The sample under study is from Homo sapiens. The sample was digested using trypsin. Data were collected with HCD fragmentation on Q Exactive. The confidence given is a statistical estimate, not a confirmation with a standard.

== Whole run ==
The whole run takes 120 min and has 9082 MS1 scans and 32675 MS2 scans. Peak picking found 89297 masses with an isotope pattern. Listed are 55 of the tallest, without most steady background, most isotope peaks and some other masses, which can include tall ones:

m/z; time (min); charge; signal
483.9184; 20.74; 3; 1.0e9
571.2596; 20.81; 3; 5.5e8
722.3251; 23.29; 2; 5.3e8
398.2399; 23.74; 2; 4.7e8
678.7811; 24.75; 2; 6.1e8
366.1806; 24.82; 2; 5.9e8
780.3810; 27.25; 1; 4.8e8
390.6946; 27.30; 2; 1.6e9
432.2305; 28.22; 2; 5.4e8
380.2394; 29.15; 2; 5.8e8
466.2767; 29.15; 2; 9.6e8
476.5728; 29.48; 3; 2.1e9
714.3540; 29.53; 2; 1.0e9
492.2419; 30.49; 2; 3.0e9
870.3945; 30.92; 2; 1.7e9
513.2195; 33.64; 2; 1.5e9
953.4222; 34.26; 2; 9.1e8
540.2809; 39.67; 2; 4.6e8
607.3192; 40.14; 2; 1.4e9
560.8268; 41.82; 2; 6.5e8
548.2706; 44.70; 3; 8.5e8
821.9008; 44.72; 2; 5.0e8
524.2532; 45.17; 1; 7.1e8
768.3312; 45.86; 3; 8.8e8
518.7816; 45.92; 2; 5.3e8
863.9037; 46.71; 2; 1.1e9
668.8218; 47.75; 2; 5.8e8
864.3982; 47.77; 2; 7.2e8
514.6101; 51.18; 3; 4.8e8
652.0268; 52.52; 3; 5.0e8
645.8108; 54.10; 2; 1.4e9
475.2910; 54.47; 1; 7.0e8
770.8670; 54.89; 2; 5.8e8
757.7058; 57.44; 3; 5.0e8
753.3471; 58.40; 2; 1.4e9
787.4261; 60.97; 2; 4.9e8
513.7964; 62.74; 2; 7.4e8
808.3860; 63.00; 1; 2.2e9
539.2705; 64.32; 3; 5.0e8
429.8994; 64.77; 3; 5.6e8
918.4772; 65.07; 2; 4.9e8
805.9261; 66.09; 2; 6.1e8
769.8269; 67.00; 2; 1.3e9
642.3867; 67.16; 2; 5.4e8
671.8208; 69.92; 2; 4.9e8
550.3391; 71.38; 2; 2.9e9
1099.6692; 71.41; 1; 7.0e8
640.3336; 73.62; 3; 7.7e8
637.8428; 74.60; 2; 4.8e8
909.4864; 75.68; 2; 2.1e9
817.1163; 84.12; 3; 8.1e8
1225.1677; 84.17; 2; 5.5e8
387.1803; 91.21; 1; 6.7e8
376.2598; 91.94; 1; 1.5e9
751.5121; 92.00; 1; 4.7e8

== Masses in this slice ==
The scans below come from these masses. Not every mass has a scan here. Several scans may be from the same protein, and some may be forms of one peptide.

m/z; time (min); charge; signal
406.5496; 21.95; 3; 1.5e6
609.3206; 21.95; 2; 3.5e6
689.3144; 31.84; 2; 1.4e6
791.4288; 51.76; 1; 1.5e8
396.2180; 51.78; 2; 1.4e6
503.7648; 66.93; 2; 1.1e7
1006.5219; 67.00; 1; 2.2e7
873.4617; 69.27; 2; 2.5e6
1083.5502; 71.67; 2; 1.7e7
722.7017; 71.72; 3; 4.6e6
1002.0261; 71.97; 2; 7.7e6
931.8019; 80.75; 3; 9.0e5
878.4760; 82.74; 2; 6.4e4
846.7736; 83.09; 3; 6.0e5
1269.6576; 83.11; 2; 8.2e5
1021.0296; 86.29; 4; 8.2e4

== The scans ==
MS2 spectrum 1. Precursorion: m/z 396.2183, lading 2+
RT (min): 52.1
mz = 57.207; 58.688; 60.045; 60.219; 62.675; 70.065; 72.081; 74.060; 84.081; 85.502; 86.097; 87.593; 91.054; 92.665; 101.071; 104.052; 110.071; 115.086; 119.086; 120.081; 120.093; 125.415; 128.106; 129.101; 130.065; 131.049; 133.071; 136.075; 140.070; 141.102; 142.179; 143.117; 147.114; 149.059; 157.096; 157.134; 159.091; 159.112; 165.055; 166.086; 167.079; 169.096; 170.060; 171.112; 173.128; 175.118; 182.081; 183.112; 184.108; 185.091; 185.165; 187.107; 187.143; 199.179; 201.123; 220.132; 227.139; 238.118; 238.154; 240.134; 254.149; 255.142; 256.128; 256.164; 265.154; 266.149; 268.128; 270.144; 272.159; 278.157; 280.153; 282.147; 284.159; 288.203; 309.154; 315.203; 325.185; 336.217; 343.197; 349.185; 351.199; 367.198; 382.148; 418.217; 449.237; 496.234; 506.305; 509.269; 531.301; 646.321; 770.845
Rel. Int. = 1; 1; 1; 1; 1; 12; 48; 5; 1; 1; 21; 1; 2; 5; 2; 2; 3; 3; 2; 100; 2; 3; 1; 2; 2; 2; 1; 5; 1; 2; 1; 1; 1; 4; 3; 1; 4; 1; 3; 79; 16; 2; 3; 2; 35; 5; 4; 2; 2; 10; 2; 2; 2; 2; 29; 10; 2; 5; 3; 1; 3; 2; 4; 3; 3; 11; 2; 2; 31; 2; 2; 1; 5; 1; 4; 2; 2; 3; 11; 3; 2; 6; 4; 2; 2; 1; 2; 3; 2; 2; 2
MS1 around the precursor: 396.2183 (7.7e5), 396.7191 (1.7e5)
Peak labels: 166.086 is y1 +F | 265.154 is y2 +V | 449.237 is y4 +PS | 201.123 is b2 +TV | 272.159 is b3 +A | 343.197 is b4 +A | 183.112 is b2-H2O | 254.149 is b3-H2O | 325.185 is b4-H2O | 509.269 is b6-H2O | 74.060 is a1 | 173.128 is a2 | 315.203 is a4 | 141.102 is internal AP-CO | 143.117 is internal VA-CO | 157.096 is internal PS-CO | 159.112 is internal SV-CO | 167.079 is internal PS-H2O | 169.096 is internal AP | 171.112 is internal VA | 185.091 is internal PS | 187.107 is internal SV | 238.118 is internal APS-H2O | 240.134 is internal AAP | 256.128 is internal APS | 266.149 is internal PSV-H2O | 284.159 is internal PSV | 60.045 is immonium S | 70.065 is immonium P | 72.081 is immonium V | 120.081 is immonium F
Best hit: TVAAPSVF
Chance of being right: 0.95
From: Immunoglobulin kappa light chain (P0DOX7) (or a close relative)

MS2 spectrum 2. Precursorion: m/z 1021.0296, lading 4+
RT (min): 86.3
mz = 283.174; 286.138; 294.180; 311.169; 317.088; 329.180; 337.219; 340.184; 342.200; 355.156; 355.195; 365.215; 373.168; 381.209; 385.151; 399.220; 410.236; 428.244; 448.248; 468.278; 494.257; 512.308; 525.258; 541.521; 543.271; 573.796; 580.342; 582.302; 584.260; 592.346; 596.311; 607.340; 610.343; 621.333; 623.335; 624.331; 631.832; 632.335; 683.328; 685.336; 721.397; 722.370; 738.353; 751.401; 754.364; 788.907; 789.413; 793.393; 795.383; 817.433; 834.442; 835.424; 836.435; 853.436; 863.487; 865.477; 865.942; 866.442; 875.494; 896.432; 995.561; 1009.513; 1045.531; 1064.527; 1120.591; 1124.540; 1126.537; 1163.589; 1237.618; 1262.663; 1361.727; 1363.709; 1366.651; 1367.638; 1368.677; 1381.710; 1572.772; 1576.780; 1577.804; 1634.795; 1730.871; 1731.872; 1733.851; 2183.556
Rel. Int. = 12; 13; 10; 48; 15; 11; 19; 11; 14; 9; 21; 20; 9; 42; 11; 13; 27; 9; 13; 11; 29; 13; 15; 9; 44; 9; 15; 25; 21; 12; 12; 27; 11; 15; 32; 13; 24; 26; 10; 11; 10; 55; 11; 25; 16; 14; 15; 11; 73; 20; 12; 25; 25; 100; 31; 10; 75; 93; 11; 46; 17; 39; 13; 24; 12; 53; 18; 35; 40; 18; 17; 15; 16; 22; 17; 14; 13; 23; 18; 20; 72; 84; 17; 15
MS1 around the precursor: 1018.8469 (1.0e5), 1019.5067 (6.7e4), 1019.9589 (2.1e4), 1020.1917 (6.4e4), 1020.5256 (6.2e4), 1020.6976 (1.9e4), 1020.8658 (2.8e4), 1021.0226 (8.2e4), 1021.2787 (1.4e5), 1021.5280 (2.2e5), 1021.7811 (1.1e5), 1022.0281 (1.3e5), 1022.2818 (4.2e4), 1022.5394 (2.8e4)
Peak labels: 294.180 is y2 +FK | 381.209 is y3 +S | 623.335 is y5 +LE | 738.353 is y6 +D | 795.383 is y7 +G | 896.432 is y8 +T | 1009.513 is y9 +L | 1124.540 is y10 +D | 1237.618 is y11 +L | 1366.651 is y12 +E | 1576.780 is y14 +PL | 788.907 is y14(2+) | 1730.871 is y16 +PG | 865.942 is y16(2+) | 428.244 is b5 | 543.271 is b6 +D | 754.364 is b8 +PN | 853.436 is b9 +V | 1064.527 is b11 +PN | 1163.589 is b12 +V | 1262.663 is b13 +V | 1361.727 is b14 +V | 410.236 is b5-H2O | 525.258 is b6-H2O | 835.424 is b9-H2O | 286.138 is internal GDL | 311.169 is internal PNV | 329.180 is internal AVSA | 340.184 is internal PLE | 342.200 is internal LDL | 365.215 is internal PGPL | 373.168 is internal VSAD | 494.257 is internal PGPLE | 607.340 is internal PGPLEL | 621.333 is internal PNVPNV | 789.413 is y14(2+) M+1 | 836.435 is b9-H2O M+1 | 866.442 is y16(2+) M+1 | 1731.872 is y16 M+1
Best hit: VAVSADPNVPNVVVTGLTLVC[Carbamidomethyl]SSAPGPLELDLTGDLESFK
Chance of being right: 0.99
From: Rho GDP-dissociation inhibitor 1 (ARHGDIA, P52565)

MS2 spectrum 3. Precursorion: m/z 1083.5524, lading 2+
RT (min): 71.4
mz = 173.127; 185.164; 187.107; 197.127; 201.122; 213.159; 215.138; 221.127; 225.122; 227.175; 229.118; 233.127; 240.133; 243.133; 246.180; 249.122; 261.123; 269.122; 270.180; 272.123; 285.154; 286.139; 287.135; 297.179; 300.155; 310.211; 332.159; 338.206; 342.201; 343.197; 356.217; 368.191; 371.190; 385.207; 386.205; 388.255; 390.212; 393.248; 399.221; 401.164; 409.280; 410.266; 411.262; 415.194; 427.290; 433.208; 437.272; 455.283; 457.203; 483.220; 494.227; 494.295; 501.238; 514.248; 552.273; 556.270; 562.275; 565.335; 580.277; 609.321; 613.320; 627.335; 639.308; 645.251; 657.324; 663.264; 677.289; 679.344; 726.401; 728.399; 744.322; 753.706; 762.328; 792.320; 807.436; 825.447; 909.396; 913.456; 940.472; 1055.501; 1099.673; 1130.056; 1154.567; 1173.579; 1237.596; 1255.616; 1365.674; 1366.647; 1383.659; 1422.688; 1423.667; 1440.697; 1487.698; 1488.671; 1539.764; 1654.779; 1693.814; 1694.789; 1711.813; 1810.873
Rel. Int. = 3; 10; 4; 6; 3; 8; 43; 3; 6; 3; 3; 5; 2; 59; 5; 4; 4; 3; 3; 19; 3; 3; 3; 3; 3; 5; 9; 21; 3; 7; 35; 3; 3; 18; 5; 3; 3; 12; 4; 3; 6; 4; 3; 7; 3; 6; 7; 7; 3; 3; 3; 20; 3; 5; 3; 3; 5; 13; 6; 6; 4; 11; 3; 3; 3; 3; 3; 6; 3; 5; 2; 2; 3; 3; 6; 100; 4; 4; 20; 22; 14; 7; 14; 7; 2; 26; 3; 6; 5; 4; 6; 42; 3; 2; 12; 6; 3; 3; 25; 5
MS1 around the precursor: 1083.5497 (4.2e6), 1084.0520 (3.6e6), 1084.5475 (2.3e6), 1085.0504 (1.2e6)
Peak labels: 246.180 is y2 +VK | 393.248 is y3 +F | 494.295 is y4 +T | 565.335 is y5 +A | 728.399 is y6 +Y | 825.447 is y7 +P | 940.472 is y8 +D | 1055.501 is y9 +D | 1154.567 is y10 +V | 1255.616 is y11 +T | 1440.697 is y13 +GQ | 1539.764 is y14 +V | 1654.779 is y15 +D | 1711.813 is y16 +G | 1810.873 is y17 +V | 243.133 is b2 +EI | 356.217 is b3 +L | 455.283 is b4 +V | 627.335 is b6 +GD | 726.401 is b7 +V | 807.436 is y7-H2O | 1237.596 is y11-H2O | 1365.674 is y12-H2O | 1366.647 is y12-NH3 | 1422.688 is y13-H2O | 1423.667 is y13-NH3 | 1693.814 is y16-H2O | 1694.789 is y16-NH3 | 225.122 is b2-H2O | 338.206 is b3-H2O | 437.272 is b4-H2O | 609.321 is b6-H2O | 215.138 is a2 | 427.290 is a4 | 173.127 is internal TV-CO | 185.164 is internal LV-CO | 201.122 is internal TV | 213.159 is internal LV | 221.127 is internal TF-CO | 227.175 is internal IL | 233.127 is internal PY-CO | 249.122 is internal TF | 261.123 is internal PY | 269.122 is internal GQT-H2O | 270.180 is internal LVG | 272.123 is internal VGD | 285.154 is internal VGQ | 287.135 is internal GQT | 332.159 is internal PYA | 371.190 is internal VGDV | 385.207 is internal LVGD | 433.208 is internal PYAT | 483.220 is internal YATF | 580.277 is internal PYATF | 679.344 is internal PYATFV
Best hit: EILVGDVGQTVDDPYATFVK
Chance of being right: 0.99
From: Cofilin-1 (CFL1, P23528)

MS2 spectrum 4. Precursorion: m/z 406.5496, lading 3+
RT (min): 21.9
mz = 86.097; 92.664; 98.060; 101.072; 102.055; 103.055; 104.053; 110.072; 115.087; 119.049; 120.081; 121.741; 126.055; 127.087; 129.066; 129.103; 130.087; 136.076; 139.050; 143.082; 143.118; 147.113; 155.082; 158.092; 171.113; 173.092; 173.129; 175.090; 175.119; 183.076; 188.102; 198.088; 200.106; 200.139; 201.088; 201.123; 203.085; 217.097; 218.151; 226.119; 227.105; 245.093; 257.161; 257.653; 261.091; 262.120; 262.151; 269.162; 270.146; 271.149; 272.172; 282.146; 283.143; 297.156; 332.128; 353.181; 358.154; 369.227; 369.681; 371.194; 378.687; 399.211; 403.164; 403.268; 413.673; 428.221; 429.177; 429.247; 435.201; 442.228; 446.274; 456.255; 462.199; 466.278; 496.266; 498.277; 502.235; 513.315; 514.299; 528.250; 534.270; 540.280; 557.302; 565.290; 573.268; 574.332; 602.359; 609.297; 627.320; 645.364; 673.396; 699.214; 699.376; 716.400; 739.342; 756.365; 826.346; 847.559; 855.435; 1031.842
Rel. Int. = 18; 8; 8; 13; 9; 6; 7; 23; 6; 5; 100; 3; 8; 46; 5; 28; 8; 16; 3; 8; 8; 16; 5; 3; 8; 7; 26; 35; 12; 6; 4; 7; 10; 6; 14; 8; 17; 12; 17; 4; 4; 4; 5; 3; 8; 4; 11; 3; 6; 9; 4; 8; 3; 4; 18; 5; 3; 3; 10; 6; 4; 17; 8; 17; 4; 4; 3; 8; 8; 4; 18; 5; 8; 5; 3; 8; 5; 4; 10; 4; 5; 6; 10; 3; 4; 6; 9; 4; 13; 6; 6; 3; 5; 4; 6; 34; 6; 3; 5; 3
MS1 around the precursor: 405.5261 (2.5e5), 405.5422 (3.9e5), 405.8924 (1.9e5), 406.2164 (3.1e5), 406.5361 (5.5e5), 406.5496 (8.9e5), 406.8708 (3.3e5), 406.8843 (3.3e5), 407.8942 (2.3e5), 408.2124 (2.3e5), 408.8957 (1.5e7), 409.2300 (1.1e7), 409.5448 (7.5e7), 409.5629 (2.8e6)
Peak labels: 147.113 is y1 +K | 218.151 is y2 +A | 446.274 is y4 +GK[Carbamyl] | 574.332 is y5 +Q | 645.364 is y6 +A | 716.400 is y7 +A | 203.085 is b2 +AM | 332.128 is b3 +E | 403.164 is b4 +A | 502.235 is b5 +V | 573.268 is b6 +A | 129.103 is y1-H2O | 130.087 is y1-NH3 | 200.139 is y2-H2O | 201.123 is y2-NH3 | 429.247 is y4-NH3 | 557.302 is y5-NH3 | 699.376 is y7-NH3 | 565.290 is y11-NH3(2+) | 175.090 is a2 | 371.194 is internal EAVA | 101.072 is immonium Q | 102.055 is immonium E | 104.053 is immonium M
Best hit: AMEAVAAQGK[Carbamyl]AK
Chance of being right: 0.90
From: Phosphoglycerate mutase 1 (PGAM1, P18669) (or a close relative)

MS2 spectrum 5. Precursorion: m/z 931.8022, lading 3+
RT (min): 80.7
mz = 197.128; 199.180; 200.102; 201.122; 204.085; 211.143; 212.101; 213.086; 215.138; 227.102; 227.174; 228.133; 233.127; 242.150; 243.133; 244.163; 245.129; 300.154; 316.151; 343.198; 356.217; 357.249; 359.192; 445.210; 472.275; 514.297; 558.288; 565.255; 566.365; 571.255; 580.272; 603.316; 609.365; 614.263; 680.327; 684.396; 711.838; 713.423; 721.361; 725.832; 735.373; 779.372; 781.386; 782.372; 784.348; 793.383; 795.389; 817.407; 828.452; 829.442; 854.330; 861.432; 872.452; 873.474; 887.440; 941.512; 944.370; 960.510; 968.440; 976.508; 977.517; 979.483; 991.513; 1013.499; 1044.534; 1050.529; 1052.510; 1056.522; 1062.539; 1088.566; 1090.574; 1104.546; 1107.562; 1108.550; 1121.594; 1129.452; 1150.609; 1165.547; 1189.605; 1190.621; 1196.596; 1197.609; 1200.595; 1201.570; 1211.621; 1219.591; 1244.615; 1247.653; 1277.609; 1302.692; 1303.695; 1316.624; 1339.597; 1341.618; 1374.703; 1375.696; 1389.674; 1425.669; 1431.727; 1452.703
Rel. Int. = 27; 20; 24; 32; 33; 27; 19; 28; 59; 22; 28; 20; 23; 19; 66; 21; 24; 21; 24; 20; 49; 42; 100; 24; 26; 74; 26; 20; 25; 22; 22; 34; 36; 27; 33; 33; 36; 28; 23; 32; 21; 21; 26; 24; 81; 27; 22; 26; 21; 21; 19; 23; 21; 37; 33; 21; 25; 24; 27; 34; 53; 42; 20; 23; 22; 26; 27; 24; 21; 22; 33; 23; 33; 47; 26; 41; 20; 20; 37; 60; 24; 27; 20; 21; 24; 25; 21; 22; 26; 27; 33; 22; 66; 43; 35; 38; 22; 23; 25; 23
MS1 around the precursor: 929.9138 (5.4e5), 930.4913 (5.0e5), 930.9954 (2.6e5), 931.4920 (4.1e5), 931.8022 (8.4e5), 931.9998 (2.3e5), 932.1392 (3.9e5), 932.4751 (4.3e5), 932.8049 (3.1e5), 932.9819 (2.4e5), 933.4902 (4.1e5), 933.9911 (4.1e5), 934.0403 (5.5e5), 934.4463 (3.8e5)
Peak labels: 359.192 is y3 +PDK | 472.275 is y4 +L | 603.316 is y5 +M | 1121.594 is y9 | 1219.591 is y22(2+) | 243.133 is b2 +EI | 356.217 is b3 +L | 215.138 is a2
Best hit: EILVGDVGQTVDDPYATFVK[Carbamyl]MLPDK
Chance of being right: 0.35
From: Cofilin-1 (CFL1, P23528), if the peptide is right

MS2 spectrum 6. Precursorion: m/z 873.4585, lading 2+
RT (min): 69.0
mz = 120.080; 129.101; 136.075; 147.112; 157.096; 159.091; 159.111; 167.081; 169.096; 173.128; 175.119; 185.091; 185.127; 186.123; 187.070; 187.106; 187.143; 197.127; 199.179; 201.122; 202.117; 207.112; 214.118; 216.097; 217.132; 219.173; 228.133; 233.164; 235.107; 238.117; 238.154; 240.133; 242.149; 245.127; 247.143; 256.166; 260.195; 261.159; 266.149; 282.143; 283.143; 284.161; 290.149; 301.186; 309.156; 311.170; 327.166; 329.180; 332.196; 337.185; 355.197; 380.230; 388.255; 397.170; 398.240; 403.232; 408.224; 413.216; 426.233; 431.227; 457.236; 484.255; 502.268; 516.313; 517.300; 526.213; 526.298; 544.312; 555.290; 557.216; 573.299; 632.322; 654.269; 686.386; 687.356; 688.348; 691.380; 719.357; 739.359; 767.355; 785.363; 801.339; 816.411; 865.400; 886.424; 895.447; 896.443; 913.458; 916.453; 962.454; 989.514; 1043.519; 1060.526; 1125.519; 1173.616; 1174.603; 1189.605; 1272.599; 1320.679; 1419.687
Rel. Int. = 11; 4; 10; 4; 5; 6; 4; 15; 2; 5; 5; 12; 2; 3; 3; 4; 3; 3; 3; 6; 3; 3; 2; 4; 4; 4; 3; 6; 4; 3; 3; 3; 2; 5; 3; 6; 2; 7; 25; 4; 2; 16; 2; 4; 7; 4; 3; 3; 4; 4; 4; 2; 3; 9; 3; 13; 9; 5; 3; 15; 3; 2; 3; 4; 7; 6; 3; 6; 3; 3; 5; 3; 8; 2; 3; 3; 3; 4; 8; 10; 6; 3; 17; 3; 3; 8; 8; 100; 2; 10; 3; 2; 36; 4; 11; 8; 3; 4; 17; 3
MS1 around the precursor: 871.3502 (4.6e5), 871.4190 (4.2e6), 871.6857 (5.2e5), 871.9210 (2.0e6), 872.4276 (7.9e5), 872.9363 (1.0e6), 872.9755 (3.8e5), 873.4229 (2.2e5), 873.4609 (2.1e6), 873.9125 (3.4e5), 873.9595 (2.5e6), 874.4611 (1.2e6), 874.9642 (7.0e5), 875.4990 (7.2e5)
Peak labels: 147.112 is y1 +K | 260.195 is y2 +L | 388.255 is y3 +Q | 517.300 is y4 +E | 632.322 is y5 +D | 719.357 is y6 +S | 816.411 is y7 +P | 913.458 is y8 +P | 457.236 is y8(2+) | 1060.526 is y9 +F | 1173.616 is y10 +I | 1320.679 is y11 +F | 240.133 is b3 +AAP | 327.166 is b4 +S | 426.233 is b5 +V | 573.299 is b6 +F | 686.386 is b7 +I | 129.101 is y1-H2O | 895.447 is y8-H2O | 896.443 is y8-NH3 | 309.156 is b4-H2O | 408.224 is b5-H2O | 555.290 is b6-H2O | 398.240 is a5 | 157.096 is internal PS-CO | 159.111 is internal SV-CO | 167.081 is internal PS-H2O | 169.096 is internal AP | 185.091 is internal PS | 187.106 is internal SV | 217.132 is internal FP-CO | 233.164 is internal FI-CO | 242.149 is internal QL | 245.127 is internal FP | 247.143 is internal VF | 261.159 is internal FI | 266.149 is internal PSV-H2O | 282.143 is internal PPS | 284.161 is internal PSV | 355.197 is internal APSV | 397.170 is internal PPSD | 431.227 is internal PSVF | 526.213 is internal PPSDE | 544.312 is internal PSVFI | 557.216 is internal PSDEQ | 654.269 is internal PPSDEQ | 691.380 is internal PSVFIF | 120.080 is immonium F
Best hit: AAPSVFIFPPSDEQLK
Chance of being right: 0.99
From: Immunoglobulin kappa light chain (P0DOX7) (or a close relative)

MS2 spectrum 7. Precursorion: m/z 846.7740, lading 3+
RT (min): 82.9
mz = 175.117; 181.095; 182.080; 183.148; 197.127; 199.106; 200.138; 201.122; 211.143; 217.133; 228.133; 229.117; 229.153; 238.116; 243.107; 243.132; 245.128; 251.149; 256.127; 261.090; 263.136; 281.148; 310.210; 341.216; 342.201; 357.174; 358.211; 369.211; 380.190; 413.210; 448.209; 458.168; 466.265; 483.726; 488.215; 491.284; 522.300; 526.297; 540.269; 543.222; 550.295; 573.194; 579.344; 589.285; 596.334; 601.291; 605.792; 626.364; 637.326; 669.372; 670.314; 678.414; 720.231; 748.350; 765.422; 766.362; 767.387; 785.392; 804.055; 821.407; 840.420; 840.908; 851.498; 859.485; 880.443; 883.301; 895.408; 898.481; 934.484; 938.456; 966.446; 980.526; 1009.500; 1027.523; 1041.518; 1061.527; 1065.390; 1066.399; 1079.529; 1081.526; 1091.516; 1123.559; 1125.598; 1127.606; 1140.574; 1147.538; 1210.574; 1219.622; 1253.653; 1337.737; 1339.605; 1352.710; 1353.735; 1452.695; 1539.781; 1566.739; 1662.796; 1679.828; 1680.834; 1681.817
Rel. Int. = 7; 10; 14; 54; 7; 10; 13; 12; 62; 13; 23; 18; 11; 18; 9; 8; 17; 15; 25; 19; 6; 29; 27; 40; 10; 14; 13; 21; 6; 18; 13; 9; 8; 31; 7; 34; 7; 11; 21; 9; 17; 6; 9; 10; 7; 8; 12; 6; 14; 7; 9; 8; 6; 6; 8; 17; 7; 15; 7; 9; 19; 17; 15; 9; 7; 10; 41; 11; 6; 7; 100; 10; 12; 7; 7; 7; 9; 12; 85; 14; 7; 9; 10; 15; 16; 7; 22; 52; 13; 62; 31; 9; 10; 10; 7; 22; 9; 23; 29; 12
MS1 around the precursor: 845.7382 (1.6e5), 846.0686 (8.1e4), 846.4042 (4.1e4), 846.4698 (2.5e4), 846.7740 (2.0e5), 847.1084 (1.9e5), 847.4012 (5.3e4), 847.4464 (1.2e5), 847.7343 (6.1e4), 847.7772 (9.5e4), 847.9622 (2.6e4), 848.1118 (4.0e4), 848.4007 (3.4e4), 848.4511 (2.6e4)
Peak labels: 182.080 is y1 +Y | 281.148 is y2 +V | 491.284 is y4 +PI | 859.485 is y8 | 251.149 is b2 +HL | 380.190 is b3 +E | 550.295 is b5 +GL | 637.326 is b6 +S | 766.362 is b7 +E | 895.408 is b8 +E | 448.209 is b8(2+) | 966.446 is b9 +A | 483.726 is b9(2+) | 1079.529 is b10 +I | 540.269 is b10(2+) | 1210.574 is b11 +M | 605.792 is b11(2+) | 1339.605 is b12 +E | 670.314 is b12(2+) | 1452.695 is b13 +L | 1566.739 is b14 +N | 1679.828 is b15 +L | 840.420 is b15(2+) | 263.136 is y2-H2O | 748.350 is b7-H2O | 1061.527 is b10-H2O | 1662.796 is b15-NH3 | 522.300 is a5 | 938.456 is a9 | 238.116 is internal PTG-H2O | 256.127 is internal PTG | 310.210 is internal PIV | 341.216 is internal LNL | 357.174 is internal ELN | 369.211 is internal LPTG | 466.265 is internal PTGIP | 488.215 is internal MELN | 579.344 is internal PTGIPI | 1680.834 is b15 M+1
Best hit: HLEGLSEEAIMELNLPTGIPIVY
Chance of being right: 0.99
From: Phosphoglycerate mutase 1 (PGAM1, P18669)

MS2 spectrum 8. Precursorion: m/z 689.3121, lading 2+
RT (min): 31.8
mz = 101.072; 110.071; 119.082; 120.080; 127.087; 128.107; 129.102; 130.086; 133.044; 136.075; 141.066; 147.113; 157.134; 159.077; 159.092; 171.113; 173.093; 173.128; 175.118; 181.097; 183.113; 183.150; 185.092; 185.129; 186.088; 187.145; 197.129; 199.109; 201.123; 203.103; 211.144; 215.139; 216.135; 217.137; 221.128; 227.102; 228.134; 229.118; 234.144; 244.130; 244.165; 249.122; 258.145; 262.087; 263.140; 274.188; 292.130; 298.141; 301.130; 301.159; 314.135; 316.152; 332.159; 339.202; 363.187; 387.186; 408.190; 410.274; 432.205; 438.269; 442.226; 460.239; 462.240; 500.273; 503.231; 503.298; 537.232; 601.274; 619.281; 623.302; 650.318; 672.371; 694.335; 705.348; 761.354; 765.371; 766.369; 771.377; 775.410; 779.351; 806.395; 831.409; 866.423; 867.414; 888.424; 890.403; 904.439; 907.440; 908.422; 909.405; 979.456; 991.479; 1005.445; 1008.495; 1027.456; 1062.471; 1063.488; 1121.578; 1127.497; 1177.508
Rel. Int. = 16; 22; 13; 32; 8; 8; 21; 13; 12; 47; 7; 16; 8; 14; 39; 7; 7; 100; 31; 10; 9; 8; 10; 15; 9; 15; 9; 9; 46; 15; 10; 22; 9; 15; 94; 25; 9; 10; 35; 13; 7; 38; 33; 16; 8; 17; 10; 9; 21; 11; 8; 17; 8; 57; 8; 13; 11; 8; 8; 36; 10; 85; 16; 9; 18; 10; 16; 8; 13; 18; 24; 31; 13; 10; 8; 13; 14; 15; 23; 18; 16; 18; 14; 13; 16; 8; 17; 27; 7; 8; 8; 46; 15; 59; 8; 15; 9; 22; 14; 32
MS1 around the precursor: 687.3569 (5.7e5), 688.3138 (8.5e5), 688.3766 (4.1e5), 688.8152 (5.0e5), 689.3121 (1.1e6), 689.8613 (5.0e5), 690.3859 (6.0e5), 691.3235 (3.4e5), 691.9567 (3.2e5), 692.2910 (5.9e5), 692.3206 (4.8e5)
Peak labels: 147.113 is y1 +K | 408.190 is y3 +C[Carbamidomethyl]T | 537.232 is y4 +E | 650.318 is y5 +I | 779.351 is y6 +E | 1005.445 is y8 +PE | 503.231 is y8(2+) | 1062.471 is y9 +G | 1177.508 is y10 +D | 201.123 is b2 +SL | 316.152 is b3 +D | 129.102 is y1-H2O | 130.086 is y1-NH3 | 761.354 is y6-H2O | 890.403 is y7-H2O | 183.113 is b2-H2O | 298.141 is b3-H2O | 173.128 is a2 | 133.044 is immonium C(cam)
Best hit: SLDGPEEIEC[Carbamidomethyl]TK
Chance of being right: 0.99
From: Beta-2-glycoprotein 1 (APOH, P02749)

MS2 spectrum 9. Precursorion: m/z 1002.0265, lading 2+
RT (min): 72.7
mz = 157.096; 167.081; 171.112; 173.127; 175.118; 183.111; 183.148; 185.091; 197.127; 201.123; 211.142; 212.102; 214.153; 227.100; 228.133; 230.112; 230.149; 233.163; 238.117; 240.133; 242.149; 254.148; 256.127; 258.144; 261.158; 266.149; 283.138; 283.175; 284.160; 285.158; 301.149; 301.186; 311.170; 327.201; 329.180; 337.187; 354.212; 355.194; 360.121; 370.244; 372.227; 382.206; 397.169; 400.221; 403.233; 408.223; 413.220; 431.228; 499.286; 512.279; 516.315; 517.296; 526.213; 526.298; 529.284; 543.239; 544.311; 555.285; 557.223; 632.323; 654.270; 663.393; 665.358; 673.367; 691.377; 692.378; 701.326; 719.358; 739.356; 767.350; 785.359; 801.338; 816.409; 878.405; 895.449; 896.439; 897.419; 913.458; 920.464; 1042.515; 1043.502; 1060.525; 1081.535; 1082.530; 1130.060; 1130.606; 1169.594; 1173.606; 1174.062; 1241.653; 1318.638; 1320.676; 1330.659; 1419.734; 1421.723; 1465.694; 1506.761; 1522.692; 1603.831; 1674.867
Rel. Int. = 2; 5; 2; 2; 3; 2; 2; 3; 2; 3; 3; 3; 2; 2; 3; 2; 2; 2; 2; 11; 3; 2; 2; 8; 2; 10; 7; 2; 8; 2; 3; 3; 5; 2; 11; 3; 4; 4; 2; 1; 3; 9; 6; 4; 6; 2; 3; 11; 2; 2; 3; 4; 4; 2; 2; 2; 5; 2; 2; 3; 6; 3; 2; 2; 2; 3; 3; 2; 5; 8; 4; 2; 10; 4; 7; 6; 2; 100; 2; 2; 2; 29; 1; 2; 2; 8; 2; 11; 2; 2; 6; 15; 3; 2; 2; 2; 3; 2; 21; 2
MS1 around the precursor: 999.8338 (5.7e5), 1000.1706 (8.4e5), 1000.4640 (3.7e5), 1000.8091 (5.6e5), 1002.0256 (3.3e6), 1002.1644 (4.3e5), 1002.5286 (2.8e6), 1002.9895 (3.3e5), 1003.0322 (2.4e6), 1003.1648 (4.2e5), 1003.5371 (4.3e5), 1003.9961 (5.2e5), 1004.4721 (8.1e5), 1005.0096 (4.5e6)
Compared with scan 6, the neutral mass is about 257.14 Da heavier. The peaks in common include that scan's y4, y5, y6, y7, y8, y9, y10 and y11.
Peak labels: 517.296 is y4 | 632.323 is y5 +D | 719.358 is y6 +S | 816.409 is y7 +P | 913.458 is y8 +P | 1060.525 is y9 +F | 1173.606 is y10 +I | 1320.676 is y11 +F | 1419.734 is y12 +V | 1603.831 is y14 +PS | 1674.867 is y15 +A | 258.144 is b3 +GTV | 329.180 is b4 +A | 400.221 is b5 +A | 370.244 is y3-H2O | 499.286 is y4-H2O | 895.449 is y8-H2O | 896.439 is y8-NH3 | 1042.515 is y9-H2O | 1043.502 is y9-NH3 | 240.133 is b3-H2O | 311.170 is b4-H2O | 382.206 is b5-H2O | 665.358 is b8-H2O | 230.149 is a3 | 301.186 is a4 | 157.096 is internal PS-CO | 167.081 is internal PS-H2O | 171.112 is internal VA | 173.127 is internal TV-CO | 183.111 is internal TV-H2O | 185.091 is internal PS | 201.123 is internal TV | 214.153 is internal QL-CO | 233.163 is internal FI-CO | 238.117 is internal APS-H2O | 242.149 is internal QL | 256.127 is internal APS | 261.158 is internal FI | 266.149 is internal PSV-H2O | 284.160 is internal PSV | 355.194 is internal APSV | 397.169 is internal PPSD | 408.223 is internal FIF | 431.228 is internal PSVF | 526.213 is internal PPSDE | 544.311 is internal PSVFI | 654.270 is internal PPSDEQ | 691.377 is internal PSVFIF
Best hit: GTVAAPSVFIFPPSDEQLK
Chance of being right: 0.99
From: Immunoglobulin kappa light chain (P0DOX7)

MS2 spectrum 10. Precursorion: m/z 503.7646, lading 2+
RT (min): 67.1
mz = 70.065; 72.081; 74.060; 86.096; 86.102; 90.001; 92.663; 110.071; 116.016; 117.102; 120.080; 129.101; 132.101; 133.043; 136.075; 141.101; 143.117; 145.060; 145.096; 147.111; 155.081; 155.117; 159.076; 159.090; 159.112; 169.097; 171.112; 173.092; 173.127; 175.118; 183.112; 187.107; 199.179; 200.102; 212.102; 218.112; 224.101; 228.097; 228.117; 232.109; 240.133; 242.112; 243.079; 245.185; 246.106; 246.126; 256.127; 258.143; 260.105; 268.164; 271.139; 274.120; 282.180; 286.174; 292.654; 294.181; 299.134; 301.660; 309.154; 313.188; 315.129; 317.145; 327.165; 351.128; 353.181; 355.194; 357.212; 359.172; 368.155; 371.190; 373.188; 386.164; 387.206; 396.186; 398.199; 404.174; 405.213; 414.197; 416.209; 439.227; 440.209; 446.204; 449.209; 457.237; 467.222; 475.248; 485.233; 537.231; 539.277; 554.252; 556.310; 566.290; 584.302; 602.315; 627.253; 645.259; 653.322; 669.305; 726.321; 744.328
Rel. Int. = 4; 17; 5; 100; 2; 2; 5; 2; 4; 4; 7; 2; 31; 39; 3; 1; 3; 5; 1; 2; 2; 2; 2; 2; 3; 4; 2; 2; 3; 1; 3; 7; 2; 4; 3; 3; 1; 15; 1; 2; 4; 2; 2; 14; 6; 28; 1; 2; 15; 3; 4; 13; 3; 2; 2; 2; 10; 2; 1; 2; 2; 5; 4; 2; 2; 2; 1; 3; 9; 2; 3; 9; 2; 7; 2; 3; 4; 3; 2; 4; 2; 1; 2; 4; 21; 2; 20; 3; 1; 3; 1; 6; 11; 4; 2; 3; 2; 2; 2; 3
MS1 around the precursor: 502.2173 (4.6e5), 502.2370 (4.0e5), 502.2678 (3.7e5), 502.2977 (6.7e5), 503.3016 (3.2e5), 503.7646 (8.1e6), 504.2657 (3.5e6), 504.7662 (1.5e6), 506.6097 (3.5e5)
Peak labels: 132.101 is y1 +L | 245.185 is y2 +L | 405.213 is y3 +C[Carbamidomethyl] | 145.060 is b2 +SG | 246.106 is b3 +T | 317.145 is b4 +A | 404.174 is b5 +S | 602.315 is b7 +VV | 387.206 is y3-H2O | 228.097 is b3-H2O | 299.134 is b4-H2O | 386.164 is b5-H2O | 485.233 is b6-H2O | 584.302 is b7-H2O | 744.328 is b8-H2O | 218.112 is a3 | 145.096 is internal TA-CO | 155.081 is internal TA-H2O | 159.076 is internal GT | 159.112 is internal SV-CO | 169.097 is internal SV-H2O | 173.092 is internal TA | 187.107 is internal SV | 232.109 is internal VC[Carbamidomethyl]-CO | 240.133 is internal ASV-H2O | 246.126 is internal C[Carbamidomethyl]L-CO | 258.143 is internal ASV | 260.105 is internal VC[Carbamidomethyl] | 268.164 is internal SVV-H2O | 274.120 is internal C[Carbamidomethyl]L | 286.174 is internal SVV | 357.212 is internal ASVV | 359.172 is internal VVC[Carbamidomethyl] | 373.188 is internal VC[Carbamidomethyl]L | 446.204 is internal SVVC[Carbamidomethyl] | 72.081 is immonium V | 74.060 is immonium T | 86.096 is immonium L/I | 133.043 is immonium C(cam)
Best hit: SGTASVVC[Carbamidomethyl]LL
Chance of being right: 0.99
From: Immunoglobulin kappa light chain (P0DOX7) (or a close relative)

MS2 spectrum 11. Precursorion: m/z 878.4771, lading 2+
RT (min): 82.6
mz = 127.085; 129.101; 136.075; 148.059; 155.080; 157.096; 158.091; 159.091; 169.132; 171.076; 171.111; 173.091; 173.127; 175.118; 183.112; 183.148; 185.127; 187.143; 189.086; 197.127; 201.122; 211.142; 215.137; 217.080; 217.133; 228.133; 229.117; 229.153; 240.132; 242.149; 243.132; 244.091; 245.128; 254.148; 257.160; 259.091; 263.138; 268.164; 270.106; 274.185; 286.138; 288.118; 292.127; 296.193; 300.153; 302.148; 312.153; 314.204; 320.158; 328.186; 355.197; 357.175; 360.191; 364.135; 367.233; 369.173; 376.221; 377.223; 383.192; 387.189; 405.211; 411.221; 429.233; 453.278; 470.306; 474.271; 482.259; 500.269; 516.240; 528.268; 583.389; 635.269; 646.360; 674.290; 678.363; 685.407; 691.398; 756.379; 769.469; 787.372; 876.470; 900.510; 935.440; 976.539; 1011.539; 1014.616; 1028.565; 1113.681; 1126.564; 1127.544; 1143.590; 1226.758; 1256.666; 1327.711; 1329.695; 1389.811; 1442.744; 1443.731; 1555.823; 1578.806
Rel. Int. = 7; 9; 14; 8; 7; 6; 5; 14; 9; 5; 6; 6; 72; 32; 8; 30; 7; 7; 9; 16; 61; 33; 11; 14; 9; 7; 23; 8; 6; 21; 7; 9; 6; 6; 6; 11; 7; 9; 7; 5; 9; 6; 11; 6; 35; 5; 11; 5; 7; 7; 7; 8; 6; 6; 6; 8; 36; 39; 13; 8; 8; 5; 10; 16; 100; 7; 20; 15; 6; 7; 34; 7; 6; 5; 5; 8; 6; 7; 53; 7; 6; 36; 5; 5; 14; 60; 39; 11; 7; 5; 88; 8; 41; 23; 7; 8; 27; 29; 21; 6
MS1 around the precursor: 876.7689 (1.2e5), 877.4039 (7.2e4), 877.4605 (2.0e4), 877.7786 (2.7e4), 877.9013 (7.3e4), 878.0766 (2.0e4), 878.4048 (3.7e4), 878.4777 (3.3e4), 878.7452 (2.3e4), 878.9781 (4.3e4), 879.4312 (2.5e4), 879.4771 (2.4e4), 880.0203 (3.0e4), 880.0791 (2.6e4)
Peak labels: 175.118 is y1 +R | 274.185 is y2 +V | 470.306 is y4 +PV | 583.389 is y5 +L | 769.469 is y6 +W | 900.510 is y7 +M | 1028.565 is y8 +Q | 1143.590 is y9 +D | 1256.666 is y10 +I | 1327.711 is y11 +A | 1442.744 is y12 +D | 1555.823 is y13 +L | 201.122 is b2 +TV | 314.204 is b3 +L | 429.233 is b4 +D | 500.269 is b5 +A | 158.091 is y1-NH3 | 257.160 is y2-NH3 | 453.278 is y4-NH3 | 1011.539 is y8-NH3 | 1126.564 is y9-NH3 | 183.112 is b2-H2O | 296.193 is b3-H2O | 411.221 is b4-H2O | 482.259 is b5-H2O | 173.127 is a2 | 169.132 is internal PV-CO | 183.148 is internal LP-CO | 185.127 is internal AI | 197.127 is internal PV | 211.142 is internal LP | 229.117 is internal LD | 244.091 is internal DQ | 300.153 is internal LDA | 328.186 is internal VLD | 357.175 is internal IDQ | 159.091 is immonium W
Best hit: TVLDAIDQMWLPVVR
Chance of being right: 0.99
From: Phosphoglycerate mutase 1 (PGAM1, P18669) (or a close relative)

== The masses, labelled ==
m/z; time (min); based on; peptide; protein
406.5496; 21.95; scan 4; AMEAVAAQGK[Carbamyl]AK; PGAM1 (or a close relative)
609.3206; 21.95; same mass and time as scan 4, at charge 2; AMEAVAAQGK[Carbamyl]AK; PGAM1 (or a close relative)
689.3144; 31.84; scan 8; SLDGPEEIEC[Carbamidomethyl]TK; APOH
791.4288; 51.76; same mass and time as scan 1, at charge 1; TVAAPSVF; Immunoglobulin kappa light chain (P0DOX7) (or a close relative)
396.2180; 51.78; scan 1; TVAAPSVF; Immunoglobulin kappa light chain (P0DOX7) (or a close relative)
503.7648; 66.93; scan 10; SGTASVVC[Carbamidomethyl]LL; Immunoglobulin kappa light chain (P0DOX7) (or a close relative)
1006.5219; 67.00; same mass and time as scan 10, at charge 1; SGTASVVC[Carbamidomethyl]LL; Immunoglobulin kappa light chain (P0DOX7) (or a close relative)
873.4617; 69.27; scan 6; AAPSVFIFPPSDEQLK; Immunoglobulin kappa light chain (P0DOX7) (or a close relative)
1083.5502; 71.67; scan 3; EILVGDVGQTVDDPYATFVK; CFL1
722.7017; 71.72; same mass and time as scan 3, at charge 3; EILVGDVGQTVDDPYATFVK; CFL1
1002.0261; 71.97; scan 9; GTVAAPSVFIFPPSDEQLK; Immunoglobulin kappa light chain (P0DOX7)
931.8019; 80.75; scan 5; EILVGDVGQTVDDPYATFVK[Carbamyl]MLPDK (only a guess); CFL1, if the peptide is right
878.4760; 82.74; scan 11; TVLDAIDQMWLPVVR; PGAM1 (or a close relative)
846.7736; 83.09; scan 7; HLEGLSEEAIMELNLPTGIPIVY; PGAM1
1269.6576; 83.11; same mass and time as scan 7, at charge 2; HLEGLSEEAIMELNLPTGIPIVY; PGAM1
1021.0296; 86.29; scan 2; VAVSADPNVPNVVVTGLTLVC[Carbamidomethyl]SSAPGPLELDLTGDLESFK; ARHGDIA

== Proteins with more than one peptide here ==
- Scans 1, 6, 9 and 10: 4 peptides of Immunoglobulin kappa light chain (P0DOX7). These scans cover residues 108-136 of its 214 residues. 3 of the peptides could also come from a close relative.
- Scans 4, 7 and 11: 3 peptides of Phosphoglycerate mutase 1 (PGAM1, P18669). These scans cover residues 69-83, 196-218 and 242-253 of its 254 residues. 2 of the peptides could also come from a close relative.